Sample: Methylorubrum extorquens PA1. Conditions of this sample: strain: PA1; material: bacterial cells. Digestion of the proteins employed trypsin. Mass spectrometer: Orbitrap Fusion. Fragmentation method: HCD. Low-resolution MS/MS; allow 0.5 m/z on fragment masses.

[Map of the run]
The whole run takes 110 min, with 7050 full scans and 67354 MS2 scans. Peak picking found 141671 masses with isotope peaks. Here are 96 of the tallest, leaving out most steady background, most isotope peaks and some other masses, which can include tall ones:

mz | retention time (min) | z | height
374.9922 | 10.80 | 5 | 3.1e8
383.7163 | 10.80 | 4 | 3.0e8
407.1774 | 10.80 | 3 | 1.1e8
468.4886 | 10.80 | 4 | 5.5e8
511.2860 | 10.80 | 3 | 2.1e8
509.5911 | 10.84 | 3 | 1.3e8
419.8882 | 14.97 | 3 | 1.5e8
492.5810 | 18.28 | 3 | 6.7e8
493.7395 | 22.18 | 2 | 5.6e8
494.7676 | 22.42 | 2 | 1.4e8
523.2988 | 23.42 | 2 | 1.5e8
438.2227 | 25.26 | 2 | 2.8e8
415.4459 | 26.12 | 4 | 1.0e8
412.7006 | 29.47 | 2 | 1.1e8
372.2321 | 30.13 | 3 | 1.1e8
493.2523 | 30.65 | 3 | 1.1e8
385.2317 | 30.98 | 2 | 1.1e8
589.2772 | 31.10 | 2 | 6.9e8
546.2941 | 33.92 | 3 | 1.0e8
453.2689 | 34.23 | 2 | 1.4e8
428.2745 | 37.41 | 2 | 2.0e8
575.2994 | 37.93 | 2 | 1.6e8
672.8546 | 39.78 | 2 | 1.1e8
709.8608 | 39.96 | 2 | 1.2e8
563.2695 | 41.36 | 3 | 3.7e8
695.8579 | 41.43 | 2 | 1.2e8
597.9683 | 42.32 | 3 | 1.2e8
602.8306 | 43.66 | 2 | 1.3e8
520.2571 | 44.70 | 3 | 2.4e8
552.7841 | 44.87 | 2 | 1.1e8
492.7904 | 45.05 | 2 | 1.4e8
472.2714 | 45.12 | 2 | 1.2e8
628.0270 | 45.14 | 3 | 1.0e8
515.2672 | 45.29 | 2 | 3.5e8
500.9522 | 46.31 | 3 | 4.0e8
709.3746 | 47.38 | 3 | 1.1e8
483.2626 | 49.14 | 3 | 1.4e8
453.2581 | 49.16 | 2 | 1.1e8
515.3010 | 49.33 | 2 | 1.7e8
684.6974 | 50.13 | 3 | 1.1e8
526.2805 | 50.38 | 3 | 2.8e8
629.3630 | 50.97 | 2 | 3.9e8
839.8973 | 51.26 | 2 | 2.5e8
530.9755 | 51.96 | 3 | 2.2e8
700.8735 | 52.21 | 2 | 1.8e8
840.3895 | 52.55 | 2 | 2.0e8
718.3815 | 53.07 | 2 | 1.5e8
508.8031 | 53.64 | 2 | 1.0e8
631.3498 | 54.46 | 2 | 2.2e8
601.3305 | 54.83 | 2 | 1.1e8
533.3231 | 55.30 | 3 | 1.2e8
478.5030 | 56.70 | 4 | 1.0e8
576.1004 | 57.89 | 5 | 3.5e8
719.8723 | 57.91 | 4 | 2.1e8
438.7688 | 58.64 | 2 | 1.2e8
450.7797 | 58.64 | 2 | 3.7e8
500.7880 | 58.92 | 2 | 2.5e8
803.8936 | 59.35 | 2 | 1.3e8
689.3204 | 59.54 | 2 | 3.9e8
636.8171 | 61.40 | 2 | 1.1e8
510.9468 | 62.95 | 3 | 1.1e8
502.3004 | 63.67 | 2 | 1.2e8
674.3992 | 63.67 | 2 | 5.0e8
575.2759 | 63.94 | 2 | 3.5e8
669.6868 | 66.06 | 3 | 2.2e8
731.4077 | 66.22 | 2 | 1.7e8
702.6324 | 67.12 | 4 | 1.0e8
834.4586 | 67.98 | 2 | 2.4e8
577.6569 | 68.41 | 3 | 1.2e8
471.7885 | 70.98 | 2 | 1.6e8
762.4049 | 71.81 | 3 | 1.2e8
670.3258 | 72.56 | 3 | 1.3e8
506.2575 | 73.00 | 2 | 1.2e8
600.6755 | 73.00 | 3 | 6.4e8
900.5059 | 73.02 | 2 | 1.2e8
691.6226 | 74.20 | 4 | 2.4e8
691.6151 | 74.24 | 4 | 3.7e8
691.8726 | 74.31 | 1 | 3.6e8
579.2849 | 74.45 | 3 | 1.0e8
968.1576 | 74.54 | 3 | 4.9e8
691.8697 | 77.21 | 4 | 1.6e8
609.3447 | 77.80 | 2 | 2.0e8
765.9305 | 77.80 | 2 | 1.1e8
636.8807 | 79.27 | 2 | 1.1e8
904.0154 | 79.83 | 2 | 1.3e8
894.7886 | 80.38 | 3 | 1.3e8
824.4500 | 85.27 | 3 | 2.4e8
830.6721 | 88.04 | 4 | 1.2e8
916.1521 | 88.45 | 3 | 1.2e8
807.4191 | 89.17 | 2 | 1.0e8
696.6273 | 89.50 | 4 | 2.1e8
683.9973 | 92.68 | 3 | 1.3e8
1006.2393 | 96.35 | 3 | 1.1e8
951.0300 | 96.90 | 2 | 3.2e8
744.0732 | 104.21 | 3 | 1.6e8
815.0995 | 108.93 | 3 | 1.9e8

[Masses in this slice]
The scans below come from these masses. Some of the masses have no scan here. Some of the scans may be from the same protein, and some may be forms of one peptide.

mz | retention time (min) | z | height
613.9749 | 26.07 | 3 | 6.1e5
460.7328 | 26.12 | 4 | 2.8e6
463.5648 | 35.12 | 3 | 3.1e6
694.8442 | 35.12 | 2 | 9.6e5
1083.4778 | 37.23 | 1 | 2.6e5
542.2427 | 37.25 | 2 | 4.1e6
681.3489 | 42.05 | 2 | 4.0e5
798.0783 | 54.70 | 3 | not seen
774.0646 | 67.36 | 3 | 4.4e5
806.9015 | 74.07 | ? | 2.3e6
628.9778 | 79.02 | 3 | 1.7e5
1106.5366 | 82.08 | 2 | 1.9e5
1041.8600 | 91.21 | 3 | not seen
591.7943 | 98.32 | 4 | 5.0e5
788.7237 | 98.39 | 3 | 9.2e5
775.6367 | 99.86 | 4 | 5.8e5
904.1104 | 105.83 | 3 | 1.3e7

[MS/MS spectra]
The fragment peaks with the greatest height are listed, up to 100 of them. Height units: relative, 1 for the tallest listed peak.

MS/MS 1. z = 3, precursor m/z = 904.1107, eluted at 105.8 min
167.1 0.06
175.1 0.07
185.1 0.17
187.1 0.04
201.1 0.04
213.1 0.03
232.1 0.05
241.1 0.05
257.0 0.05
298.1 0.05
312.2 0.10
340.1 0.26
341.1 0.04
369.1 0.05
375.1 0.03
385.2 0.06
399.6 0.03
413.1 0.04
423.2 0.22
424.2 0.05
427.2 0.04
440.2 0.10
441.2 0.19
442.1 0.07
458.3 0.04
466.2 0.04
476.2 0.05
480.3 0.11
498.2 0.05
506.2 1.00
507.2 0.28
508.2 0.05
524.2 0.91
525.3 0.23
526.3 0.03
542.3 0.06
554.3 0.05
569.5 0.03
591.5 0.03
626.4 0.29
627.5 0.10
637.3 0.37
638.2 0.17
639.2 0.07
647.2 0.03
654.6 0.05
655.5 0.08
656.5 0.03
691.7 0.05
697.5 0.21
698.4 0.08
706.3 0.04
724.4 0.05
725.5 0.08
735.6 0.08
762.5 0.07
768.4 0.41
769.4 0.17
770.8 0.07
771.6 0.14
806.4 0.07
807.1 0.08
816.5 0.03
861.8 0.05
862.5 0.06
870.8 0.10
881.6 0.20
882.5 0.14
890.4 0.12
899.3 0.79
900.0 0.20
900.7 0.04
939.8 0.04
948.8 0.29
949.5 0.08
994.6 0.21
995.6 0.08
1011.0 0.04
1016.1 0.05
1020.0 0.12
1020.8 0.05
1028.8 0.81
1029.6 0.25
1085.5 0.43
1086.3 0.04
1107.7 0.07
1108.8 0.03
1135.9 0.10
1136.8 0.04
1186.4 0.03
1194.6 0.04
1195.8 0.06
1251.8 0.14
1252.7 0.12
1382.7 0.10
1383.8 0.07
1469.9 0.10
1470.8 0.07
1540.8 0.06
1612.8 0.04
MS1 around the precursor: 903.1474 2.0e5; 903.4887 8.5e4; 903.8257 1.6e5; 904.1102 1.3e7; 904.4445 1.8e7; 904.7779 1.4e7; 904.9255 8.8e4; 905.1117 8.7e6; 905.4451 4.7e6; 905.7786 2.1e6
Peak assignments: 175.1 [y1], 185.1 [y3 2+], 213.1 [a2], 241.1 [b2], 312.2 [y2 or a3], 340.1 [b3], 440.2 [y4], 441.2 [b4], 442.1 [b4 M+1], 542.3 [b5], 569.5 [y5], 626.4 [y6], 627.5 [y6 M+1], 637.3 [b6-H2O], 638.2 [b6-H2O M+1], 655.5 [b6], 656.5 [b6 M+1], 697.5 [y7], 698.4 [y7 M+1], 735.6 [y15 2+], 768.4 [y8], 769.4 [y8 M+1], 806.4 [y17 2+], 870.8 [y18 2+], 881.6 [y9], 882.5 [y9 M+1], 899.3 [y19 2+], 948.8 [y20 2+], 994.6 [y10], 995.6 [y10 M+1], 1028.8 [y21 2+], 1085.5 [y22 2+], 1107.7 [y11], 1108.8 [y11 M+1], 1135.9 [y23 2+ or b23 2+], 1186.4 [y24 2+], 1251.8 [y13], 1252.7 [y13 M+1], 1382.7 [y14], 1383.8 [y14 M+1], 1469.9 [y15], 1470.8 [y15 M+1], 1540.8 [y16]
Peptide matches:
* C(pyrocam)PVTTLC(cam)VGQAASMGSLLLAAGEAGHR (0.70)

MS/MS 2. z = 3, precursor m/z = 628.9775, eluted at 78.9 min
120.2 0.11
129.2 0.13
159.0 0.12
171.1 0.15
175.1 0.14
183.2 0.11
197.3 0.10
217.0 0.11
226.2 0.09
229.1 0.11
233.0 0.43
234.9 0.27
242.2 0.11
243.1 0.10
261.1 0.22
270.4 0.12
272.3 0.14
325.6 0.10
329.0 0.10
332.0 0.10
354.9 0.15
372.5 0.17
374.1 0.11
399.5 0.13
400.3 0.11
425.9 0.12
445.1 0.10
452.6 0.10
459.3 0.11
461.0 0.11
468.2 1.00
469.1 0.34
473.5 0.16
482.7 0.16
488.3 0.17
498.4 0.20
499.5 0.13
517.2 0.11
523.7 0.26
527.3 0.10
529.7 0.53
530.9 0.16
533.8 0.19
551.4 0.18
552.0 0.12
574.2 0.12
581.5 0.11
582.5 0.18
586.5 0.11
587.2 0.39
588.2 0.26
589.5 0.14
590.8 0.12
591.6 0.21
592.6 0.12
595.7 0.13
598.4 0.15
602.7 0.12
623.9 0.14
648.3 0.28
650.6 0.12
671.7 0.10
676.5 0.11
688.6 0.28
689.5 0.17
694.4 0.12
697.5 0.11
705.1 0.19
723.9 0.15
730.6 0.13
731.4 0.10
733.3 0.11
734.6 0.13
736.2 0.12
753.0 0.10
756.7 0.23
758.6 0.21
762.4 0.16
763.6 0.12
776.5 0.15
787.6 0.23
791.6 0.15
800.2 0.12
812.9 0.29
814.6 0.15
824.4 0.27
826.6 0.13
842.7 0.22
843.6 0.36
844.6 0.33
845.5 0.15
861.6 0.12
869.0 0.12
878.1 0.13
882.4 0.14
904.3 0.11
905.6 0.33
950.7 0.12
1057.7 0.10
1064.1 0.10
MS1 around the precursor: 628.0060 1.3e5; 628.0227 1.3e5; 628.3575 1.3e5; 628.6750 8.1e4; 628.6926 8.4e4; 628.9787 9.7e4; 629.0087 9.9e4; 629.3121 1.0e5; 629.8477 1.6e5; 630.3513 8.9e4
Peak assignments: 120.2 [imm(F)], 175.1 [y1], 233.0 [a2], 261.1 [b2], 374.1 [b3], 488.3 [y4], 517.2 [y9 2+], 587.2 [y5], 590.8 [y10 2+], 648.3 [y11 2+], 705.1 [b6], 812.9 [y14 2+], 905.6 [y8]
Peptide matches:
* MELTDDFKNGFVEALR (0.99)

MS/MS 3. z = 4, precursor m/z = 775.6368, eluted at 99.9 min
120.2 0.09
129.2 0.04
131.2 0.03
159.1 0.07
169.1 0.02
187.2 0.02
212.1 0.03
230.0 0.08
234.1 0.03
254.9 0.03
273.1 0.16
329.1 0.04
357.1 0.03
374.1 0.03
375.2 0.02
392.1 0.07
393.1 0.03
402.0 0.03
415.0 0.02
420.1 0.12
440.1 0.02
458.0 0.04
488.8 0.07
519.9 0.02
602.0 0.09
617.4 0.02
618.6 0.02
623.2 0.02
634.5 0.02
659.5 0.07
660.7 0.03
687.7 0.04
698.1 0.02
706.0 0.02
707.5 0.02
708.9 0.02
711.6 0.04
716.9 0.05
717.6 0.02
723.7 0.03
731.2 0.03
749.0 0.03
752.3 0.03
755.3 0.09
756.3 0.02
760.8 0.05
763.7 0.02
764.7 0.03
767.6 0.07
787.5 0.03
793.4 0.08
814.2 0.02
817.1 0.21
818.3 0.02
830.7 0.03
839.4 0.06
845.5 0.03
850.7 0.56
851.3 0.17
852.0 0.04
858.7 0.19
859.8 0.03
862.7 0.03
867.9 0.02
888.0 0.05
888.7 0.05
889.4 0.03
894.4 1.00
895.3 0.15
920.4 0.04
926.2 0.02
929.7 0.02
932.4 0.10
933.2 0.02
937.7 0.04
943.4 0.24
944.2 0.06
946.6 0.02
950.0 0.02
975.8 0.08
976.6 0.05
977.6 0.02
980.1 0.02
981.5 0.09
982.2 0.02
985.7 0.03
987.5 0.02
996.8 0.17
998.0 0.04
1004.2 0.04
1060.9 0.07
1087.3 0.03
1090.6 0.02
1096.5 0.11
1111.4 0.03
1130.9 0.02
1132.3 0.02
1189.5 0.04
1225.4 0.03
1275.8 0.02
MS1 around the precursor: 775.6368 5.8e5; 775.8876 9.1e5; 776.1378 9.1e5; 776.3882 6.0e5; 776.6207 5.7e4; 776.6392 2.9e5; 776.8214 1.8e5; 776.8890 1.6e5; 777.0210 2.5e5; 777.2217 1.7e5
Peak assignments: 120.2 [imm(F)], 159.1 [b1], 273.1 [b2], 329.1 [y4], 392.1 [a3], 420.1 [b3], 602.0 [y11 2+], 793.4 [y22 3+], 817.1 [y23 3+], 839.4 [y8], 850.7 [y24 3+], 858.7 [y16 2+], 894.4 [y25 3+], 932.4 [y17 2+], 943.4 [y26 3+], 981.5 [y27 3+], 996.8 [y18 2+ or b18-H2O 2+], 1096.5 [y20 2+]
Peptide matches:
* (carb)-DNFMTADAAKEFGLIDDILHKRPEPAAA (0.85)

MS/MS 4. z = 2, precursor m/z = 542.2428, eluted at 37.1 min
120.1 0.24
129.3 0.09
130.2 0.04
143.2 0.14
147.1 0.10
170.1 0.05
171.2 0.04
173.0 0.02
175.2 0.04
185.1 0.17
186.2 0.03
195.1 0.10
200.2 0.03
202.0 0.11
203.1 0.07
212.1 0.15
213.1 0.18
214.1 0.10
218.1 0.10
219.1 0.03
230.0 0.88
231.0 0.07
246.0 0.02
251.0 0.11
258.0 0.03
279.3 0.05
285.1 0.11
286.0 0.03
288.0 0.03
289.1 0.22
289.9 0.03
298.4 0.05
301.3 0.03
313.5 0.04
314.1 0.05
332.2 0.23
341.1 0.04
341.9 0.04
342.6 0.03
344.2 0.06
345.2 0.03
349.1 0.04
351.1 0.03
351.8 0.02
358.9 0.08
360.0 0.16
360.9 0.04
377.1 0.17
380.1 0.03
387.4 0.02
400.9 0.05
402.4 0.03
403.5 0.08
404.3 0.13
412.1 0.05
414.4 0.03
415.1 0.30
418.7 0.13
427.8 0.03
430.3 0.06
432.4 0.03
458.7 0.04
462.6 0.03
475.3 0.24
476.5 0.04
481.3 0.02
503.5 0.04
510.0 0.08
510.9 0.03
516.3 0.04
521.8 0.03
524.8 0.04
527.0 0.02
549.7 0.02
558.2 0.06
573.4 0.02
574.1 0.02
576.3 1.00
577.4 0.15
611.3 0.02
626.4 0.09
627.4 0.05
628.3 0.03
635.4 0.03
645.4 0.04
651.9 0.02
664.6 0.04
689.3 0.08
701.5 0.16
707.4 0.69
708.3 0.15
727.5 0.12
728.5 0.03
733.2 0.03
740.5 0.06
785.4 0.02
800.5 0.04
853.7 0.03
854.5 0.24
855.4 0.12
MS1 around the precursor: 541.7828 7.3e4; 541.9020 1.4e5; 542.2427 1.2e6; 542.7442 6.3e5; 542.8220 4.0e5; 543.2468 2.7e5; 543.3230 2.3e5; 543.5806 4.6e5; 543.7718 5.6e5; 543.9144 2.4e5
Peak assignments: 120.1 [imm(F)], 147.1 [y1], 200.2 [y2-H2O], 202.0 [a2], 212.1 [b2-H2O], 213.1 [b2-NH3], 218.1 [y2], 230.0 [b2], 289.1 [y3], 377.1 [b3], 404.3 [y4], 475.3 [y5], 476.5 [y5 M+1], 576.3 [y6], 577.4 [y6 M+1], 689.3 [y7-H2O], 707.4 [y7], 708.3 [y7 M+1], 854.5 [y8], 855.4 [y8 M+1]
Peptide matches:
* DNFMTADAAK (0.99)

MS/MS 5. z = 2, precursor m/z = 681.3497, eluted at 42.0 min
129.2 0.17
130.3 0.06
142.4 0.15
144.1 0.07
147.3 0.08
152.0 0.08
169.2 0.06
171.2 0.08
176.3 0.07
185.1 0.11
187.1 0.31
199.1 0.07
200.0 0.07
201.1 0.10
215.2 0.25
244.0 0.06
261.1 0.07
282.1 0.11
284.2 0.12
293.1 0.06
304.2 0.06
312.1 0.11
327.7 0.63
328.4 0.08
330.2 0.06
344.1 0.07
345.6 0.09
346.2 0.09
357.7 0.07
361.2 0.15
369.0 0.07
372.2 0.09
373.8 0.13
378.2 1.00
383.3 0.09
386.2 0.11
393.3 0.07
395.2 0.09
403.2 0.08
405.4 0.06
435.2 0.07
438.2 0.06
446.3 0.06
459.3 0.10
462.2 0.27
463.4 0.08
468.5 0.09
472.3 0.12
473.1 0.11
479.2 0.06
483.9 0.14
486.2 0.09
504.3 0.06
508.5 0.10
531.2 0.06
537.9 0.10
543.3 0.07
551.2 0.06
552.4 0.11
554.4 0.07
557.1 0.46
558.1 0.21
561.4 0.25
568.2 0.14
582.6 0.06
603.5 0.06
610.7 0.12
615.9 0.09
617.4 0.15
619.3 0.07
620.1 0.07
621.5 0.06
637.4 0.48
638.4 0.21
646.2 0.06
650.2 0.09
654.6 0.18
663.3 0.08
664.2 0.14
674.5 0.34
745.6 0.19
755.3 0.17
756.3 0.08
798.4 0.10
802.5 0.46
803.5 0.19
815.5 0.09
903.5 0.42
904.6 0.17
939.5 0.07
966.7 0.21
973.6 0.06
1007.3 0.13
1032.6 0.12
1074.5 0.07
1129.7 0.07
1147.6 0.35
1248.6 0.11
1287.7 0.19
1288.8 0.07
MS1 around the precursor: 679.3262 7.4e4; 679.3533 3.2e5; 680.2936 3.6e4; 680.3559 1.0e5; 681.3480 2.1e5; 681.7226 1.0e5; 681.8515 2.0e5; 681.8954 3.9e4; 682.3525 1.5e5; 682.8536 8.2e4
Peak assignments: 187.1 [a2], 215.2 [b2], 304.2 [y2], 330.2 [b3], 361.2 [y3], 459.3 [b4], 462.2 [y4], 463.4 [y4 M+1], 543.3 [y5-H2O], 561.4 [y5], 617.4 [b6], 674.5 [y6], 745.6 [y7], 802.5 [y8], 803.5 [y8 M+1], 903.5 [y9], 904.6 [y9 M+1], 973.6 [a10], 1032.6 [y10], 1129.7 [y11-H2O], 1147.6 [y11], 1248.6 [y12]
Peptide matches:
* LTDETGALVTGER (0.99)

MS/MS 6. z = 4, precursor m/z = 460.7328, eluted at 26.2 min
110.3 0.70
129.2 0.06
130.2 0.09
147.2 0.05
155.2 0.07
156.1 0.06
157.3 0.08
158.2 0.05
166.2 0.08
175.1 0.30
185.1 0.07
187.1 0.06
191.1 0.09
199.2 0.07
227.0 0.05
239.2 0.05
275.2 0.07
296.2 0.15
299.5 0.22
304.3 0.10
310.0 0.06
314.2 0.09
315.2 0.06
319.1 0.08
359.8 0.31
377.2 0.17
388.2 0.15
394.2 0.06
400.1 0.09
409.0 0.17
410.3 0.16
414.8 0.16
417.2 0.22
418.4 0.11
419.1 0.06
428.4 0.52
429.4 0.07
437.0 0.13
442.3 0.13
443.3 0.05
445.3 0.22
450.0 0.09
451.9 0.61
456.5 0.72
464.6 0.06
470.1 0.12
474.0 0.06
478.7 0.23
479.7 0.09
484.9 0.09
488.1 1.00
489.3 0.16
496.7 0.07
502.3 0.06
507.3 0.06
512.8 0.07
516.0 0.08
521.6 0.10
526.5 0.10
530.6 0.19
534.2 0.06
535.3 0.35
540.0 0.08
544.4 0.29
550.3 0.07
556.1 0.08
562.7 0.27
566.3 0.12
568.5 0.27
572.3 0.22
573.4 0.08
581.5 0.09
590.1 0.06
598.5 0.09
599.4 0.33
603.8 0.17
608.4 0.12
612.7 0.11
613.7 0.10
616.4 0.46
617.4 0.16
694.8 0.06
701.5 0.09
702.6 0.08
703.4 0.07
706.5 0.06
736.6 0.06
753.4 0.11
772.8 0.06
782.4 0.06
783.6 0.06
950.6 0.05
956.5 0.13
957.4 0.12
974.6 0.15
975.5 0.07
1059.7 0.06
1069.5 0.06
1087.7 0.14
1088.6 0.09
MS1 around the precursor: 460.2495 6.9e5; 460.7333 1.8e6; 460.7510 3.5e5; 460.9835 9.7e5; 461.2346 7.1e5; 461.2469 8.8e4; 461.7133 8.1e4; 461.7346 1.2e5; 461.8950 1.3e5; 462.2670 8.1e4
Peak assignments: 110.3 [imm(H)], 175.1 [y1], 239.2 [b2], 296.2 [b3], 304.3 [y2], 377.2 [y6 2+], 409.0 [b10 3+], 417.2 [y3], 428.4 [b7-H2O 2+], 437.0 [b7 2+], 451.9 [b11 3+ or b4], 456.5 [prec-H2O 4+], 478.7 [b8-H2O 2+], 488.1 [y4], 535.3 [b9-H2O 2+], 544.4 [b9 2+], 556.1 [b14 3+], 568.5 [y14 3+], 603.8 [b10-H2O 2+], 612.7 [b10 2+], 616.4 [y5], 617.4 [y5 M+1], 694.8 [y11 2+], 753.4 [y6], 772.8 [y12 2+], 1069.5 [b9-H2O]
Peptide matches:
* HTGREYETIHQALER (0.99)

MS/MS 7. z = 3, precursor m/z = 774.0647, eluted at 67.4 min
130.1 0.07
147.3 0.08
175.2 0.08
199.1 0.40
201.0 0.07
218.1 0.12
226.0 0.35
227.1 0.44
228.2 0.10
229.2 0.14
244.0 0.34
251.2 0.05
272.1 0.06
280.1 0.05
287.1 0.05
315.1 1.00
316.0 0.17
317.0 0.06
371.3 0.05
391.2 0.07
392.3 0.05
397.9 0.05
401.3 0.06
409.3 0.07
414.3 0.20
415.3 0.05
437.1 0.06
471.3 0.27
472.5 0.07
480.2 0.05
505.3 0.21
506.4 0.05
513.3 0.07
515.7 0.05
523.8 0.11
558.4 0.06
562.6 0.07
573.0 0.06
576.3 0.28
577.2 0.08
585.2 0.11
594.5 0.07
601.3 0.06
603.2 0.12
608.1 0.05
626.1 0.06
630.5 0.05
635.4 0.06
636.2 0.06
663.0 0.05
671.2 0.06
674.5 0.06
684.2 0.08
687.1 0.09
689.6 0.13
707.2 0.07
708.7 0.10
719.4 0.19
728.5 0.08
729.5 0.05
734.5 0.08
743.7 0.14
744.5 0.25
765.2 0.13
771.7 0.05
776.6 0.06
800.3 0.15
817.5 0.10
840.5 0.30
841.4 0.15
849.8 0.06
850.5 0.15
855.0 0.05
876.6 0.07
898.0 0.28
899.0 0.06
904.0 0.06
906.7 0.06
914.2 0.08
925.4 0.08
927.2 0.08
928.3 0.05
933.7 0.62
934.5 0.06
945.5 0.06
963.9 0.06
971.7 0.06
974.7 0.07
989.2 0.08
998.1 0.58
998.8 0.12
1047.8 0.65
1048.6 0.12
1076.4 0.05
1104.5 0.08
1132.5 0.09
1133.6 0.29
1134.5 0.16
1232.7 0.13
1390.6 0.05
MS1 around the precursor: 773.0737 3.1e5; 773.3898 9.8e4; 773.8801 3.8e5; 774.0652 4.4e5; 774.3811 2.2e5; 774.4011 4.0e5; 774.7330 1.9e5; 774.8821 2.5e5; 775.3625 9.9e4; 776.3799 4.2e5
Peak assignments: 175.2 [y1], 199.1 [a2], 227.1 [b2], 229.2 [y2-NH3], 523.8 [y9 2+], 663.0 [y11 2+], 719.4 [y12 2+], 817.5 [y7], 840.5 [y14 2+], 898.0 [y15 2+], 933.7 [y16 2+], 998.1 [y17 2+], 1047.8 [y18 2+]
Peptide matches:
* LLVEADELIYDNDRNTVTAR (0.99)

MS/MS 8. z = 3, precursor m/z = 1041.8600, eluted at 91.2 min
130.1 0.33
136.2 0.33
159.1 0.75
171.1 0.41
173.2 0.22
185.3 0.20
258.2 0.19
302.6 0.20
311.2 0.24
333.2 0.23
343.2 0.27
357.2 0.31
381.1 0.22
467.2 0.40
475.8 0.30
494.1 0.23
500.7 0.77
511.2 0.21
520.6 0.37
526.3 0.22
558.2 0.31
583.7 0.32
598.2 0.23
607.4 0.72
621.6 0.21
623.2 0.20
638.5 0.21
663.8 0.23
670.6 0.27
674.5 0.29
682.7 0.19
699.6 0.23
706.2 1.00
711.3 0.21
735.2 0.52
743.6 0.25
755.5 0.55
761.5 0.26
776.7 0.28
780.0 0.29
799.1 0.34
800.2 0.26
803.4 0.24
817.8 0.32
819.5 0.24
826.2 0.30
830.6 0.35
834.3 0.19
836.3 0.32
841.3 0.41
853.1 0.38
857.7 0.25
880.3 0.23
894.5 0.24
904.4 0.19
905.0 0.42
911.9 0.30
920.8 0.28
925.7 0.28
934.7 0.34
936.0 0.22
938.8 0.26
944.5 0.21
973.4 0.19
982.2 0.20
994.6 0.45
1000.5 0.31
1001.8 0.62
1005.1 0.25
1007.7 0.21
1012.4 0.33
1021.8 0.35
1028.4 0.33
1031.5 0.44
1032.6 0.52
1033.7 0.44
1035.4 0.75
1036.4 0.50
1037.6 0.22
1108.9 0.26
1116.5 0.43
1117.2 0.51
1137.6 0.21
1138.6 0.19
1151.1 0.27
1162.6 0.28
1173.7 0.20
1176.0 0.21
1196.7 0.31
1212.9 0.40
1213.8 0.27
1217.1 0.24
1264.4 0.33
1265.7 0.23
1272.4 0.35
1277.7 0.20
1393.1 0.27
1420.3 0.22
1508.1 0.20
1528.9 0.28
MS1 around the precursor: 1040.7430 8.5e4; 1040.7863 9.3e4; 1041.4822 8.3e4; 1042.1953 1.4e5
Peak assignments: 136.2 [imm(Y)], 159.1 [imm(W)], 185.3 [b2], 258.2 [y2-H2O], 333.2 [y3], 475.8 [b9 2+], 799.1 [y14 2+], 857.7 [b15 2+], 994.6 [y17 2+], 1000.5 [y9], 1005.1 [b18 2+], 1212.9 [y11], 1213.8 [y11 M+1]
Peptide matches:
* ALELTHTLAADVEYWPTPDPTLVQEGTR (0.90)

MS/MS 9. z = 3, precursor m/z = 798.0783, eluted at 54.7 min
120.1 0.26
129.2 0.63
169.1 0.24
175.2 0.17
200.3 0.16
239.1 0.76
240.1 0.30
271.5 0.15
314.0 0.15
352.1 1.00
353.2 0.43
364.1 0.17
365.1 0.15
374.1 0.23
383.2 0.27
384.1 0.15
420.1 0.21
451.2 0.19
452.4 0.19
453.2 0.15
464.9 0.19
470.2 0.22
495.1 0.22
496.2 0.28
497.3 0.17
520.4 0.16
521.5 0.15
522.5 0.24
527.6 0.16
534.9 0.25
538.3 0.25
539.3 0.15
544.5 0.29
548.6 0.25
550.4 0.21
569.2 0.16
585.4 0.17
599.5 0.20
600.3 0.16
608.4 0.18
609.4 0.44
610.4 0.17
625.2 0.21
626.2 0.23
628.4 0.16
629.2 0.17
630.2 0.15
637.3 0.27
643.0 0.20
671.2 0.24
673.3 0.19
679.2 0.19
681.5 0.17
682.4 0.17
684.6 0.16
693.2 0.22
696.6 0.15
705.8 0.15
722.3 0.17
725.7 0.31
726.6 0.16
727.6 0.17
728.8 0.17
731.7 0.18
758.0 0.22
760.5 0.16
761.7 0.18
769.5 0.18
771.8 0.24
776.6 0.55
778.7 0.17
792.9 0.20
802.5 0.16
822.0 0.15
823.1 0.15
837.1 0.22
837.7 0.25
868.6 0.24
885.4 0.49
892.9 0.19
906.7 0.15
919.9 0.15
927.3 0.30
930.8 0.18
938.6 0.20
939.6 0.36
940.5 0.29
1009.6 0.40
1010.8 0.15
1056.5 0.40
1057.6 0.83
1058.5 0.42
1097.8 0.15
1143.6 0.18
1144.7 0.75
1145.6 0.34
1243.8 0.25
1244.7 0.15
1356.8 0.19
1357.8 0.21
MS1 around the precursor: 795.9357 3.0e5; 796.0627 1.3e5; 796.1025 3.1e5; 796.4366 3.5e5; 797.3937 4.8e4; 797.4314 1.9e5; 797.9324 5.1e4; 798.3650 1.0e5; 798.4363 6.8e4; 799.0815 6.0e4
Peak assignments: 120.1 [imm(F)], 175.2 [y1], 383.2 [y3], 496.2 [y4], 609.4 [y5], 610.4 [y5 M+1], 625.2 [b5], 628.4 [b12 2+], 722.3 [b6 or y6], 778.7 [b15 2+], 938.6 [y8], 1009.6 [y9], 1010.8 [y9 M+1]
Peptide matches:
* IM(ox)VHQPSGGFQGQATDILIHAR (0.98)

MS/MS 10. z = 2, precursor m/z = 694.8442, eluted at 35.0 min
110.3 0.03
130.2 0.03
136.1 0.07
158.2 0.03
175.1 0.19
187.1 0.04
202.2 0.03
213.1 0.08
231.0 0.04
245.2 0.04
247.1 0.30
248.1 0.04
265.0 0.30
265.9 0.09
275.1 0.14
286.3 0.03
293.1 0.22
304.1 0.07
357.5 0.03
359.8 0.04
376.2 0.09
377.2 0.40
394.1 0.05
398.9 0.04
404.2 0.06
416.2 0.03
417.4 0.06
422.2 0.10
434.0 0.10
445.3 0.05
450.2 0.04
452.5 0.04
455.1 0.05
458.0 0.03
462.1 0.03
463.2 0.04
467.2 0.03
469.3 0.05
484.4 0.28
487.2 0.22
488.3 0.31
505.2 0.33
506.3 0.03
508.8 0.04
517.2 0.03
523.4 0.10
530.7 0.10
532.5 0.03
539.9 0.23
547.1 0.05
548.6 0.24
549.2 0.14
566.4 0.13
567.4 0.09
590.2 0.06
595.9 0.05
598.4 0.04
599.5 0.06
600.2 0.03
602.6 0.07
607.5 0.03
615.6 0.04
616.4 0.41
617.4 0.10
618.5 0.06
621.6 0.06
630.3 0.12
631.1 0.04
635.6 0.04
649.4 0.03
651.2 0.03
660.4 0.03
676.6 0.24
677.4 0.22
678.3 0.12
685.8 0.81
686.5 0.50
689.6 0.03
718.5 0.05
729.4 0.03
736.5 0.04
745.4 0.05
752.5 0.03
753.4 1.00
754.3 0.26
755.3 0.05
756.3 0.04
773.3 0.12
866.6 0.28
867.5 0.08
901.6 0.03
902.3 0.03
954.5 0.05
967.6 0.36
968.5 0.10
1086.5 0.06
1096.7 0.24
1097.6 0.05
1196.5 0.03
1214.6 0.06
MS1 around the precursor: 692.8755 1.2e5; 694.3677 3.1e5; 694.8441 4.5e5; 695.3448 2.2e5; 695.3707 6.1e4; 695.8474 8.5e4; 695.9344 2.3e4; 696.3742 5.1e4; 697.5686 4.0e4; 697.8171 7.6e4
Compared with scan 6, the neutral mass is about 451.23 Da lighter. Shared peaks include that scan's y1, y2, y4, y5, y6 and y6 2+.
Peak assignments: 136.1 [imm(Y)], 175.1 [y1], 265.0 [a2], 275.1 [b2-H2O], 293.1 [b2], 304.1 [y2], 377.2 [y6 2+], 394.1 [a3], 404.2 [b3-H2O], 422.2 [b3], 434.0 [y7 2+], 484.4 [y8 2+], 488.3 [y4], 505.2 [b4-H2O], 506.3 [b4-H2O M+1], 539.9 [y9-H2O 2+], 616.4 [y5], 617.4 [y5 M+1], 630.3 [y10 2+], 685.8 [prec-H2O 2+], 753.4 [y6], 754.3 [y6 M+1], 773.3 [b6], 866.6 [y7], 867.5 [y7 M+1], 967.6 [y8], 968.5 [y8 M+1], 1096.7 [y9], 1097.6 [y9 M+1], 1196.5 [b10-H2O], 1214.6 [b10]
Peptide matches:
* EYETIHQALER (0.99)

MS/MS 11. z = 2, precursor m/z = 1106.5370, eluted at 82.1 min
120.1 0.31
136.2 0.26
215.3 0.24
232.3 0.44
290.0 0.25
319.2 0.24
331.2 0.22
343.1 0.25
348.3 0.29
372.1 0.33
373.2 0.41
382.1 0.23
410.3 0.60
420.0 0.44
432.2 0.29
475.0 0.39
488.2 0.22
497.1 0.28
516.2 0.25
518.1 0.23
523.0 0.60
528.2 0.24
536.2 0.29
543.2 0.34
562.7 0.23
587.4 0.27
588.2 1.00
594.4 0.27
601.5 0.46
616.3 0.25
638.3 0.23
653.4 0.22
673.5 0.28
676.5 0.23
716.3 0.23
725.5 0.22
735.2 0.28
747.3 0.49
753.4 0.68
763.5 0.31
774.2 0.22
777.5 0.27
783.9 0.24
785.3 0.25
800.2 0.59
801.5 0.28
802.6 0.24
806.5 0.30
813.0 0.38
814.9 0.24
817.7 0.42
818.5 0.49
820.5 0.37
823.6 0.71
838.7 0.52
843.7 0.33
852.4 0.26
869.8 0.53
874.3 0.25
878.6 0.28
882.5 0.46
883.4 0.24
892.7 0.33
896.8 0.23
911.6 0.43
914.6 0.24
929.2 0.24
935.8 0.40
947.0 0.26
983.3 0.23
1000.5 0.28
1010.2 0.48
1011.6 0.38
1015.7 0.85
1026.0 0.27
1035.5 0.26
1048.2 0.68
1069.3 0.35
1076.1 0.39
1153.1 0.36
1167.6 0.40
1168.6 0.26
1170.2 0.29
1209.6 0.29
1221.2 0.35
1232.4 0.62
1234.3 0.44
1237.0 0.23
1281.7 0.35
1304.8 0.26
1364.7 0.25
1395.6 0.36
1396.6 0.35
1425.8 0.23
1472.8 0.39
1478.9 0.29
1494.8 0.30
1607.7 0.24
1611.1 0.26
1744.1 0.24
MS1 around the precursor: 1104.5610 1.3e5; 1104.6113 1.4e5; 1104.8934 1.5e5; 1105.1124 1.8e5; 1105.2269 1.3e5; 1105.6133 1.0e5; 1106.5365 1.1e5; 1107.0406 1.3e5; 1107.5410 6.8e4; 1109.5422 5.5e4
Peak assignments: 120.1 [imm(F)], 232.3 [y2], 319.2 [y3], 420.0 [b4], 516.2 [b5-H2O], 587.4 [b6-H2O], 588.2 [b6-NH3], 638.3 [y6], 753.4 [y7], 817.7 [b8], 852.4 [y8], 914.6 [b9-NH3], 1167.6 [y11], 1168.6 [y11 M+1], 1281.7 [y12], 1395.6 [y13], 1396.6 [y13 M+1], 1494.8 [y14], 1607.7 [y15]
Peptide matches:
* SGFQNALVNNITTVDDGFSGR (0.99)

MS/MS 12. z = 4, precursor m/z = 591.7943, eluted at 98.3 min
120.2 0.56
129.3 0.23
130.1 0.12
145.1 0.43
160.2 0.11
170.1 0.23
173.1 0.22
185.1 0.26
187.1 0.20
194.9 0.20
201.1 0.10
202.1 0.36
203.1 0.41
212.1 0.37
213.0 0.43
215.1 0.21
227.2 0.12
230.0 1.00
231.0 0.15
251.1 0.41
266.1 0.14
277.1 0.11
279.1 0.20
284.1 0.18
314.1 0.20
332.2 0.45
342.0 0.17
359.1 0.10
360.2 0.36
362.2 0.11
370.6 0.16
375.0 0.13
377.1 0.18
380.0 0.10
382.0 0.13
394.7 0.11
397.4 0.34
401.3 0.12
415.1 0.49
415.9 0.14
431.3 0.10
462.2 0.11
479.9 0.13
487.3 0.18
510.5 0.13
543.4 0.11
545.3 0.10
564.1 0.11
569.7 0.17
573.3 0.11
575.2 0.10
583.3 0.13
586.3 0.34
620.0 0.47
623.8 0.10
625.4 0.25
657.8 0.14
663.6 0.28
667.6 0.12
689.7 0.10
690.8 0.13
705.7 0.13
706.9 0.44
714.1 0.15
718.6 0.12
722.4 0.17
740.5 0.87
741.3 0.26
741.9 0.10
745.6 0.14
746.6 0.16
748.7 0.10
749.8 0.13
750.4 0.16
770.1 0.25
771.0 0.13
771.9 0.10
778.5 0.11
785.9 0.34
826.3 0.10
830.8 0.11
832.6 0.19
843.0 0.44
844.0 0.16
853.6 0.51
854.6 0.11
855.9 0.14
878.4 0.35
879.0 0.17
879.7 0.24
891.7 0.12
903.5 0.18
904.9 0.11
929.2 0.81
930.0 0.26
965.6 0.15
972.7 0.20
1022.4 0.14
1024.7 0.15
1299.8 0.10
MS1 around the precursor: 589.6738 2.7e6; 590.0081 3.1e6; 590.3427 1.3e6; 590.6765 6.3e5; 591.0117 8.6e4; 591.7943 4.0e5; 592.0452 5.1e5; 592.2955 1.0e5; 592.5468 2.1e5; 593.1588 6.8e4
Peak assignments: 120.2 [imm(F)], 202.1 [a2], 212.1 [b2-H2O], 230.0 [b2], 284.1 [y2], 359.1 [b3-H2O], 360.2 [b3-NH3], 377.1 [b3], 397.4 [y3], 510.5 [y4], 620.0 [y17 3+], 625.4 [y5], 740.5 [y6], 741.3 [y6 M+1], 785.9 [y14 2+], 843.0 [y15 2+], 853.6 [y7], 854.6 [y7 M+1], 878.4 [y16 2+], 929.2 [y17 2+], 1299.8 [y11]
Peptide matches:
* DNFMTADAAKEFGLIDDILHK (0.99)

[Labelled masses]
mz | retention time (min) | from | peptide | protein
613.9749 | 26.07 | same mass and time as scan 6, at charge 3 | HTGREYETIHQALER | clpP
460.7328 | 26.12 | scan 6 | HTGREYETIHQALER | clpP
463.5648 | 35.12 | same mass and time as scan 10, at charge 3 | EYETIHQALER | clpP
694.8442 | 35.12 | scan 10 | EYETIHQALER | clpP
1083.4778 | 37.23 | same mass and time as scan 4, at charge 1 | DNFMTADAAK | clpP
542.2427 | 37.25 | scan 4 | DNFMTADAAK | clpP
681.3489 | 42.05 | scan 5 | LTDETGALVTGER | lptD
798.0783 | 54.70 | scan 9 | IM(ox)VHQPSGGFQGQATDILIHAR | clpP
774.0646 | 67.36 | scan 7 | LLVEADELIYDNDRNTVTAR | lptD
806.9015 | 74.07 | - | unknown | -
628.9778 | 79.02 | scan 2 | MELTDDFKNGFVEALR | lptD
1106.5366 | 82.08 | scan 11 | SGFQNALVNNITTVDDGFSGR | lptD
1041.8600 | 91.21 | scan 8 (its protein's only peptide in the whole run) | ALELTHTLAADVEYWPTPDPTLVQEGTR | Low molecular weight phosphatase family protein (A0A1S1P475) (rests on one peptide)
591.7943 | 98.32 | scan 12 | DNFMTADAAKEFGLIDDILHK | clpP
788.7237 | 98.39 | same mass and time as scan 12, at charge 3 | DNFMTADAAKEFGLIDDILHK | clpP
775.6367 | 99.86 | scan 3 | (carb)-DNFMTADAAKEFGLIDDILHKRPEPAAA | clpP
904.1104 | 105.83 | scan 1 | C(pyrocam)PVTTLC(cam)VGQAASMGSLLLAAGEAGHR (uncertain) | clpP, if the peptide is right

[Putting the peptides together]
- Scans 2, 5, 7 and 11: 4 peptides of LPS-assembly protein LptD (lptD, A0A1P8QQM9, Methylorubrum extorquens). These scans cover residues 63-82, 116-144 and 532-552 of its 876 residues.
- Scans 3, 4, 6, 9, 10 and 12: 6 peptides of ATP-dependent Clp protease proteolytic subunit (clpP, A9W5F5, Methylorubrum extorquens). These scans cover residues 129-150 and 166-208 of its 208 residues. Scan 1 may belong here too.